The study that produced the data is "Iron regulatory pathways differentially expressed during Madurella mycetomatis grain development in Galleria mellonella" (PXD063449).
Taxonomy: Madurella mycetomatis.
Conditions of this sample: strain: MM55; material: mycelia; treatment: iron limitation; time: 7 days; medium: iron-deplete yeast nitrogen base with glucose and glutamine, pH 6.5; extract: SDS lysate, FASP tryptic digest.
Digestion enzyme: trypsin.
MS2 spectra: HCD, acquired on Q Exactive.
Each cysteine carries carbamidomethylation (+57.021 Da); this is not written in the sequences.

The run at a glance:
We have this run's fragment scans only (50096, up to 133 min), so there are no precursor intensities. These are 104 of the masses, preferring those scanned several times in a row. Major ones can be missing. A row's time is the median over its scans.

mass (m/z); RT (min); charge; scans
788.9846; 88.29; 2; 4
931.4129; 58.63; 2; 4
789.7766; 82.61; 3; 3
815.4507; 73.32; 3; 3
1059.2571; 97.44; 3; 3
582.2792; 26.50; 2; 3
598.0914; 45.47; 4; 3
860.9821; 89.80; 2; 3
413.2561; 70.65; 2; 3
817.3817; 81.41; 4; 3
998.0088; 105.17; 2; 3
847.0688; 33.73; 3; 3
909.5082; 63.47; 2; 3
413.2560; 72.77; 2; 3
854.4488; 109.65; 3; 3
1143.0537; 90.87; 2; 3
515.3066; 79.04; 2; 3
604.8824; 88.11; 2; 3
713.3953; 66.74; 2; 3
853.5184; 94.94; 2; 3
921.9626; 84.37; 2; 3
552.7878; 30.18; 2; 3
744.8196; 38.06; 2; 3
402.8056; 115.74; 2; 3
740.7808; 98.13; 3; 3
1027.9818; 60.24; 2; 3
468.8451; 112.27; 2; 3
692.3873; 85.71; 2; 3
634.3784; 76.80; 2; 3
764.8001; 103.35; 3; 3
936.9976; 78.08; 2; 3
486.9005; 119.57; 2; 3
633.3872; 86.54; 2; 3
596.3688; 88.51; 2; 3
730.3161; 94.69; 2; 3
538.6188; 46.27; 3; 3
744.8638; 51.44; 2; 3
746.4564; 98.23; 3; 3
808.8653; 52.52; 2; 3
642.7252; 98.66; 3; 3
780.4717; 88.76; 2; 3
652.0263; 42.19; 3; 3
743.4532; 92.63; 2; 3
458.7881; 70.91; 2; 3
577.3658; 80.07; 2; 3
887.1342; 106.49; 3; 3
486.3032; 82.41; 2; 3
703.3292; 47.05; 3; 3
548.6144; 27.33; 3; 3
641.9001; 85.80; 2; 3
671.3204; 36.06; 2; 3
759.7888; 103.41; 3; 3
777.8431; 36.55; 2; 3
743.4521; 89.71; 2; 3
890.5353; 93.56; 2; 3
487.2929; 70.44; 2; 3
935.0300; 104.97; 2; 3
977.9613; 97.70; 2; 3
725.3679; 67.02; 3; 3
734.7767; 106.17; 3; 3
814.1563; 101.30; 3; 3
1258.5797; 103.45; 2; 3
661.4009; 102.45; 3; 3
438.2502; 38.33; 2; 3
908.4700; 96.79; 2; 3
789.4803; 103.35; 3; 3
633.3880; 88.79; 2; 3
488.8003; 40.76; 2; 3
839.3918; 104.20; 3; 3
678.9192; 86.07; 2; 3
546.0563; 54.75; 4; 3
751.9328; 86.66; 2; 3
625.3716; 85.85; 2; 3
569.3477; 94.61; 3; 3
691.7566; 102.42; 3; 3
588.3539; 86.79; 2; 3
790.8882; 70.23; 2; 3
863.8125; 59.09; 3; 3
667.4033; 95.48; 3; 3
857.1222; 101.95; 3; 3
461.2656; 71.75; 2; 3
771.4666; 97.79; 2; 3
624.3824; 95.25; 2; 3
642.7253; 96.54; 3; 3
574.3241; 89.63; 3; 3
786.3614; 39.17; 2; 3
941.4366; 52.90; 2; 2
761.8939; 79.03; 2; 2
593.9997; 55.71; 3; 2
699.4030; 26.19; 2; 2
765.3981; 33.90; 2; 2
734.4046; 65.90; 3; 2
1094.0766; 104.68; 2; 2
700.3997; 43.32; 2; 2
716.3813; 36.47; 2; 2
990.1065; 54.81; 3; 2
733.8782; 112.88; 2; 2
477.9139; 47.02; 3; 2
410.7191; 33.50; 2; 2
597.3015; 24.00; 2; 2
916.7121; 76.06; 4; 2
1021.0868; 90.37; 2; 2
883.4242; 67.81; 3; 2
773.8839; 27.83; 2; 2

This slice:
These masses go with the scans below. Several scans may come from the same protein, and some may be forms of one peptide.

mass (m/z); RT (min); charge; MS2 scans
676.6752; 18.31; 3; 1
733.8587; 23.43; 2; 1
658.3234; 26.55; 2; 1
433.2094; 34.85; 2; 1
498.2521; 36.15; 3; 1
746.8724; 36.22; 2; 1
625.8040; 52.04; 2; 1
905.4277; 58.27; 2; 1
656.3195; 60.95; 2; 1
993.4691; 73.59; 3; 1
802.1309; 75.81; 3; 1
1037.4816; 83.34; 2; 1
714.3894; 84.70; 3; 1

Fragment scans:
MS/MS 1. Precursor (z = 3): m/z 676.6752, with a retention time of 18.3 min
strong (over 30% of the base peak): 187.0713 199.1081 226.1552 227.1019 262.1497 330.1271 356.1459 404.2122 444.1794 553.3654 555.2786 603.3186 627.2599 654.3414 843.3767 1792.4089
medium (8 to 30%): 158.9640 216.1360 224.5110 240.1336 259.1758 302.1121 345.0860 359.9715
Ranking: unidentified

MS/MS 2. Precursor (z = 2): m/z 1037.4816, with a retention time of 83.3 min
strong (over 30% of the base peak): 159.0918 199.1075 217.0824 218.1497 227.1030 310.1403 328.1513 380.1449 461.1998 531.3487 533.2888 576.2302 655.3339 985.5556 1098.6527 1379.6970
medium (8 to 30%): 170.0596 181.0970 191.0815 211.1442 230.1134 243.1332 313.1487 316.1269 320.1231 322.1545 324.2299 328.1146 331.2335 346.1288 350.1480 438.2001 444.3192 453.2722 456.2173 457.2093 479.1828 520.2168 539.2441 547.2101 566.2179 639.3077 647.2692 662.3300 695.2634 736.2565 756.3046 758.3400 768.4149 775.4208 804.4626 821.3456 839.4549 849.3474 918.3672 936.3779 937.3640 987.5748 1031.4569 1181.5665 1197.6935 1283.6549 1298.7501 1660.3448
Ranking:
1. TDYWEPTFDDCISLLAK - high, 99%
From: Citrate synthase (MMYC01_201305, A0A175WEW3)
Annotated peaks: 159.0918 is W immonium, 217.0824 is b2, 218.1497 is y2, 310.1403 is internal-EPT-H2O, 328.1513 is internal-EPT, 331.2335 is y3, 380.1449 is b3, 444.3192 is y4, 461.1998 is internal-PTFD, 531.3487 is y5, 566.2179 is b4, 576.2302 is internal-PTFDD, 695.2634 is b5, 736.2565 is internal-PTFDDC, 804.4626 is y7, 1181.5665 is y10, 1379.6970 is y12
Likely interfering peptide: FGDPETQTVLPLLESDLAK, 2+, precursor 1037.04. Ions: 320.1231 is b3, 533.2888 is y5, 647.2692 is b6, 662.3300 is y6, 775.4208 is y7, 985.5556 is y9, 1298.7501 is y12

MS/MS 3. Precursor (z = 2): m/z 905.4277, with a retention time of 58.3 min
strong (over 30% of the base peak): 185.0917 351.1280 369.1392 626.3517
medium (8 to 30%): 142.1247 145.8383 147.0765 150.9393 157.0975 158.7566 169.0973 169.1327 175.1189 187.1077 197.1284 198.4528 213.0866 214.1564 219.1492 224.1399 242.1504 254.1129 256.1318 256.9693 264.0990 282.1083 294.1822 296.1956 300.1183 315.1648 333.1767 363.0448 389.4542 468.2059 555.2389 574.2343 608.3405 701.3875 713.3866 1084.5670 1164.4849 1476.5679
Ranking:
1. DPSSVSVYFDSPPVEGK - fairly high, 85%
From: Glucose--fructose oxidoreductase (MMYC01_205321, A0A175VYF4)
Annotated peaks: 169.1327 is internal-PV-CO, 185.0917 is a2, 187.1077 is y2-NH3, 197.1284 is internal-PV, 213.0866 is b2, 282.1083 is b3-H2O, 294.1822 is internal-PPV, 300.1183 is b3, 315.1648 is y3-H2O, 333.1767 is y3, 369.1392 is b4-H2O, 468.2059 is b5-H2O, 555.2389 is b6-H2O, 608.3405 is y6-H2O, 626.3517 is y6, 713.3866 is y7

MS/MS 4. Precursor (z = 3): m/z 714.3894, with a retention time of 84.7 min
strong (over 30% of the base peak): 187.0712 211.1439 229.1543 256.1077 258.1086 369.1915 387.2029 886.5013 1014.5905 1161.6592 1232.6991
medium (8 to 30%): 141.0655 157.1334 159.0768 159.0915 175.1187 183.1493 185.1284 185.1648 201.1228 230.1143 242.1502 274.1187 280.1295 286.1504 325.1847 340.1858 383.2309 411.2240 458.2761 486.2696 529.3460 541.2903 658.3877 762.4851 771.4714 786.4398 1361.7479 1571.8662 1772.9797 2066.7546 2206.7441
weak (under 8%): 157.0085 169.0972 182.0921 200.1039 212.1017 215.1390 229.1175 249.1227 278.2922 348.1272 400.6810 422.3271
Ranking:
1. ADALQAPLEAFKDLEILQR - high, 99%
From: Glucose--fructose oxidoreductase (MMYC01_205321, A0A175VYF4)
Annotated peaks: 159.0768 is a2, 175.1187 is y1, 187.0712 is b2, 230.1143 is a3, 258.1086 is b3, 286.1504 is y2-NH3, 340.1858 is internal-PLE, 411.2240 is internal-APLE, 529.3460 is y4, 658.3877 is y5, 771.4714 is y6, 786.4398 is y13 2+, 886.5013 is y7, 1014.5905 is y8, 1161.6592 is y9, 1232.6991 is y10, 1361.7479 is y11, 1571.8662 is y13

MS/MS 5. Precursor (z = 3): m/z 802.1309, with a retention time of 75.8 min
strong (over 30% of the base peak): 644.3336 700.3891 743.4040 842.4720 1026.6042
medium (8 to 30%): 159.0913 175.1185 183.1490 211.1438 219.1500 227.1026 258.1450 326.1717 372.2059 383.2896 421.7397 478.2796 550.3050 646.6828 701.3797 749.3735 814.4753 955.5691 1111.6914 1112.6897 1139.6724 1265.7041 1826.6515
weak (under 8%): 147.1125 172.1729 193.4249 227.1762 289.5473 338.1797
Ranking:
1. RSDITAVVIALPIINQPEVVEK - fairly high, 90%
From: Glucose--fructose oxidoreductase (MMYC01_205321, A0A175VYF4)
Annotated peaks: 147.1125 is y1, 183.1490 is internal-LP-CO, 211.1438 is internal-LP, 227.1026 is internal-PE, 227.1762 is internal-II, 258.1450 is y2-H2O, 326.1717 is internal-PEV, 372.2059 is b7 2+, 421.7397 is b8 2+, 478.2796 is b9 2+, 644.3336 is b6, 700.3891 is y6, 743.4040 is b7, 814.4753 is a8, 842.4720 is b8, 955.5691 is b9, 1026.6042 is b10, 1139.6724 is b11, 1265.7041 is y11

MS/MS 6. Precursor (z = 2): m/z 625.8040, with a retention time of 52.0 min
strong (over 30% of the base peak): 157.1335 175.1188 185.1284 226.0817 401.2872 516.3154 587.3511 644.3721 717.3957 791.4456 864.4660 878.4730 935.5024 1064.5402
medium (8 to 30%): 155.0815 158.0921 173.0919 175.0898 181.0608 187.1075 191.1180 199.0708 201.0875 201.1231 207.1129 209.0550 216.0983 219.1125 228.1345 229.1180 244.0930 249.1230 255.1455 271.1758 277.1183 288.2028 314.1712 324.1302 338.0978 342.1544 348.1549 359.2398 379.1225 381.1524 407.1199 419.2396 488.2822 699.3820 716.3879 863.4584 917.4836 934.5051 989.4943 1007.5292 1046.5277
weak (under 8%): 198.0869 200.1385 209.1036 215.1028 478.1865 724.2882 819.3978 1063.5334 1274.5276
Ranking:
1. ENESFQDLLR - high, 99%
From: Citrate synthase (MMYC01_201305, A0A175WEW3)
Annotated peaks: 158.0921 is y1-NH3, 175.1188 is y1, 216.0983 is a2, 226.0817 is b2-H2O, 244.0930 is b2, 271.1758 is y2-NH3, 288.2028 is y2, 401.2872 is y3, 516.3154 is y4, 644.3721 is y5, 791.4456 is y6, 878.4730 is y7
Likely interfering peptide: AIEAFEVEAIR, 2+, precursor 624.34. Ions: 185.1284 is b2, 314.1712 is b3, 359.2398 is y3, 488.2822 is y4, 587.3511 is y5, 863.4584 is y7, 934.5051 is y8

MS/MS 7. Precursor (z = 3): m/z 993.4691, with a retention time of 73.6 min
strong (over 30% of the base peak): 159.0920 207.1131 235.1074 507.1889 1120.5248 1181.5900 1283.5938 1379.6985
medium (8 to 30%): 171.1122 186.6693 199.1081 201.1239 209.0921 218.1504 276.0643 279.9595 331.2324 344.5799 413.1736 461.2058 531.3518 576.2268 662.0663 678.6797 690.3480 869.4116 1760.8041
Ranking:
1. AYEQGLNKTDYWEPTFDDCISLLAK isolated at M+1 - fairly high, 90%
From: Citrate synthase (MMYC01_201305, A0A175WEW3)
Annotated peaks: 159.0920 is W immonium, 171.1122 is internal-GL, 199.1081 is internal-PT, 201.1239 is y2-NH3, 207.1131 is a2, 218.1504 is y2, 235.1074 is b2, 276.0643 is internal-DC, 331.2324 is y3, 461.2058 is internal-PTFD, 531.3518 is y5, 690.3480 is y12 2+, 1120.5248 is b10, 1181.5900 is y10, 1283.5938 is b11, 1379.6985 is y12

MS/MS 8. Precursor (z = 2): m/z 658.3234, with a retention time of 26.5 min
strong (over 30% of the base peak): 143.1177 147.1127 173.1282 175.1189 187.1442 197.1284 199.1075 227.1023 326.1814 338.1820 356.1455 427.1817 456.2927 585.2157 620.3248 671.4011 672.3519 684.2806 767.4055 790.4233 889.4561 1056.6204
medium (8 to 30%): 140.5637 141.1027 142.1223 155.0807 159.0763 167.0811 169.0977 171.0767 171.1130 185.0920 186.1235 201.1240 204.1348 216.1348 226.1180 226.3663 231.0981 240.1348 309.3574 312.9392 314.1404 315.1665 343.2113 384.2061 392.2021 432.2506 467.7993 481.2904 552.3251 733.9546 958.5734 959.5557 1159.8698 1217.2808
Ranking: unknown

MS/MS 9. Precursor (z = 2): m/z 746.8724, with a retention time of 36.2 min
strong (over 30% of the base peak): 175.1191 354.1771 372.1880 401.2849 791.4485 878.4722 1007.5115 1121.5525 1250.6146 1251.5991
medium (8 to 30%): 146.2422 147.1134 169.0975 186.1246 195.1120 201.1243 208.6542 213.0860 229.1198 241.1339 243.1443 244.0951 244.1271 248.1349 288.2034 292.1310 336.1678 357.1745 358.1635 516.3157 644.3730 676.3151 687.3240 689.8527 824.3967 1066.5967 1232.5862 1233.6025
Against scan 6, this peptide measures about 242.14 Da heavier. Shared peaks include scan 6's y1, y2, y3, y4, y5, y6 and y7.
Ranking:
1. GGKENESFQDLLR - high, 99%
From: Citrate synthase (MMYC01_201305, A0A175WEW3)
Annotated peaks: 175.1191 is y1, 186.1246 is internal-GK, 201.1243 is internal-DL-CO, 229.1198 is internal-DL, 243.1443 is b3, 244.0951 is internal-EN, 288.2034 is y2, 354.1771 is b4-H2O, 357.1745 is internal-QDL, 372.1880 is b4, 401.2849 is y3, 516.3157 is y4, 644.3730 is y5, 689.8527 is y11 2+, 791.4485 is y6, 878.4722 is y7, 1007.5115 is y8, 1121.5525 is y9, 1232.5862 is y10-H2O, 1250.6146 is y10

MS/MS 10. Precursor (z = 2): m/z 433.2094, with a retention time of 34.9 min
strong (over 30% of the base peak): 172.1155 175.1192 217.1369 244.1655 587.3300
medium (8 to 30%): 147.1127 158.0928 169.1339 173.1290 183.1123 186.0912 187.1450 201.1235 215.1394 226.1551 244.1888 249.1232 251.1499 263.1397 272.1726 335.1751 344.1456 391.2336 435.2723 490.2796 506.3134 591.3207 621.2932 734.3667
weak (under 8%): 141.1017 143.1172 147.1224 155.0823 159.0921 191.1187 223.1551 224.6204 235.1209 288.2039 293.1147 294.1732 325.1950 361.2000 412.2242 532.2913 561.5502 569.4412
Ranking:
1. MLDDFPK - fairly high, 85%
From: Citrate synthase (MMYC01_201305, A0A175WEW3)
Annotated peaks: 147.1127 is y1, 217.1369 is a2, 226.1551 is y2-H2O, 244.1655 is y2, 344.1456 is internal-LDD, 391.2336 is y3, 621.2932 is y5, 734.3667 is y6

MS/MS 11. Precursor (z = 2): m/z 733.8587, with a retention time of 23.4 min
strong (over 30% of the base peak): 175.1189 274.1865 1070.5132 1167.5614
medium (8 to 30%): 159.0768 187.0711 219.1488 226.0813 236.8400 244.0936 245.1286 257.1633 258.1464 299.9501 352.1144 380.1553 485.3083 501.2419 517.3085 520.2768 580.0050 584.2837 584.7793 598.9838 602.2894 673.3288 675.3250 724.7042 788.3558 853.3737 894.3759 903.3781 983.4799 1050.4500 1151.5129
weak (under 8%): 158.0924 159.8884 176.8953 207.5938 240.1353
Ranking:
1. DAIPSSYTDKDVR - high, 99%
From: Citrate synthase (MMYC01_201305, A0A175WEW3)
Annotated peaks: 158.0924 is y1-NH3, 159.0768 is a2, 175.1189 is y1, 187.0711 is b2, 257.1633 is y2-NH3, 274.1865 is y2, 517.3085 is y4, 584.2837 is y10 2+, 983.4799 is y8, 1070.5132 is y9, 1167.5614 is y10

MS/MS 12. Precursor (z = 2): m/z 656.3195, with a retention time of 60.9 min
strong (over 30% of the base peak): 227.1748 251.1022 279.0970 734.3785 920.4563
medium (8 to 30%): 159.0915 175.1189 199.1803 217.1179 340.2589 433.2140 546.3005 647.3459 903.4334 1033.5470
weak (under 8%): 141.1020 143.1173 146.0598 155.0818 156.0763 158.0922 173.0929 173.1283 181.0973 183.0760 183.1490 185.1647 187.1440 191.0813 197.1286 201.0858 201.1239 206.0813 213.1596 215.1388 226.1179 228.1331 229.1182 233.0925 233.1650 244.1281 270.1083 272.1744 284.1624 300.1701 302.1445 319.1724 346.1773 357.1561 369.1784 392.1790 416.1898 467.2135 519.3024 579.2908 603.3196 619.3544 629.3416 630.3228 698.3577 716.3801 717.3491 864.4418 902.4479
Ranking:
1. DYLWSTLNSGR - high, 99%
From: Citrate synthase (MMYC01_201305, A0A175WEW3)
Annotated peaks: 158.0922 is y1-NH3, 159.0915 is W immonium, 175.1189 is y1, 187.1440 is internal-TL-CO, 197.1286 is internal-TL-H2O, 215.1388 is internal-TL, 228.1331 is internal-LN, 251.1022 is a2, 272.1744 is internal-LW-CO, 279.0970 is b2, 300.1701 is internal-LW, 302.1445 is y3-NH3, 319.1724 is y3, 392.1790 is b3, 416.1898 is y4-NH3, 433.2140 is y4, 546.3005 is y5, 629.3416 is y6-H2O, 630.3228 is y6-NH3, 647.3459 is y6, 717.3491 is y7-NH3, 734.3785 is y7, 902.4479 is y8-H2O, 903.4334 is y8-NH3, 920.4563 is y8, 1033.5470 is y9

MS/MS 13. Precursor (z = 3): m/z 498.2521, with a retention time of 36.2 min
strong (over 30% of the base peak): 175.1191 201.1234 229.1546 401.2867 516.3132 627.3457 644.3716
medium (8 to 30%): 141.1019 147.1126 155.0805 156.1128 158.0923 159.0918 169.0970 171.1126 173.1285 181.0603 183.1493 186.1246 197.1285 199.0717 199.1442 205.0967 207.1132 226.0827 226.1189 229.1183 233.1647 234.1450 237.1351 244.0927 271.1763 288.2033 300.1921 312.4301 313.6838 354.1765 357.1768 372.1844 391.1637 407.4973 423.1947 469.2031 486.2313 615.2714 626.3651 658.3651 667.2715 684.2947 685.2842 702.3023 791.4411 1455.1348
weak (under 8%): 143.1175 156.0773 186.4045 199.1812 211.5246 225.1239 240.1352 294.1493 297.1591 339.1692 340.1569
Same neutral mass as scan 9, at another charge and at about the same time. Recurring here: scan 9's b4, y1, y2, y3, y4, y5 and y6.
Ranking:
1. GGKENESFQDLLR - high, 99%
From: Citrate synthase (MMYC01_201305, A0A175WEW3)
Annotated peaks: 158.0923 is y1-NH3, 175.1191 is y1, 186.1246 is internal-GK, 201.1234 is internal-DL-CO, 226.0827 is internal-EN-H2O, 226.1189 is b3-NH3, 229.1183 is internal-DL, 244.0927 is internal-EN, 271.1763 is y2-NH3, 288.2033 is y2, 313.6838 is y5-H2O 2+, 354.1765 is b4-H2O, 357.1768 is internal-QDL, 372.1844 is b4, 391.1637 is internal-FQD, 401.2867 is y3, 469.2031 is b5-NH3, 486.2313 is b5, 516.3132 is y4, 615.2714 is b6, 626.3651 is y5-H2O, 627.3457 is y5-NH3, 644.3716 is y5, 684.2947 is b7-H2O, 685.2842 is b7-NH3, 702.3023 is b7, 791.4411 is y6

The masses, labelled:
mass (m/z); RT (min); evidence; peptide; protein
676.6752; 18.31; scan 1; not assigned; -
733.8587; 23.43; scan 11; DAIPSSYTDKDVR; Citrate synthase (A0A175WEW3)
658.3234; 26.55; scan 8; not assigned; -
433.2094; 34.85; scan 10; MLDDFPK; Citrate synthase (A0A175WEW3)
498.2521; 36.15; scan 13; GGKENESFQDLLR; Citrate synthase (A0A175WEW3)
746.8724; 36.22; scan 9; GGKENESFQDLLR; Citrate synthase (A0A175WEW3)
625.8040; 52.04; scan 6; ENESFQDLLR; Citrate synthase (A0A175WEW3)
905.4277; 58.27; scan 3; DPSSVSVYFDSPPVEGK; Glucose--fructose oxidoreductase (A0A175VYF4)
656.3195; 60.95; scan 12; DYLWSTLNSGR; Citrate synthase (A0A175WEW3)
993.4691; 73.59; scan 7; AYEQGLNKTDYWEPTFDDCISLLAK isolated at M+1; Citrate synthase (A0A175WEW3)
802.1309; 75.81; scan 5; RSDITAVVIALPIINQPEVVEK; Glucose--fructose oxidoreductase (A0A175VYF4)
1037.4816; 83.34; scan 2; TDYWEPTFDDCISLLAK; Citrate synthase (A0A175WEW3)
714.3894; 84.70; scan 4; ADALQAPLEAFKDLEILQR; Glucose--fructose oxidoreductase (A0A175VYF4)

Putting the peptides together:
- Scans 2, 6, 7, 9, 10, 11, 12 and 13: 7 peptides of Citrate synthase (MMYC01_201305, A0A175WEW3). These scans cover residues 161-167, 191-215, 255-267 and 328-351 of its 477 residues.
- Scans 3, 4 and 5: 3 peptides of Glucose--fructose oxidoreductase (MMYC01_205321, A0A175VYF4). These scans cover residues 43-59, 67-88 and 313-331 of its 347 residues.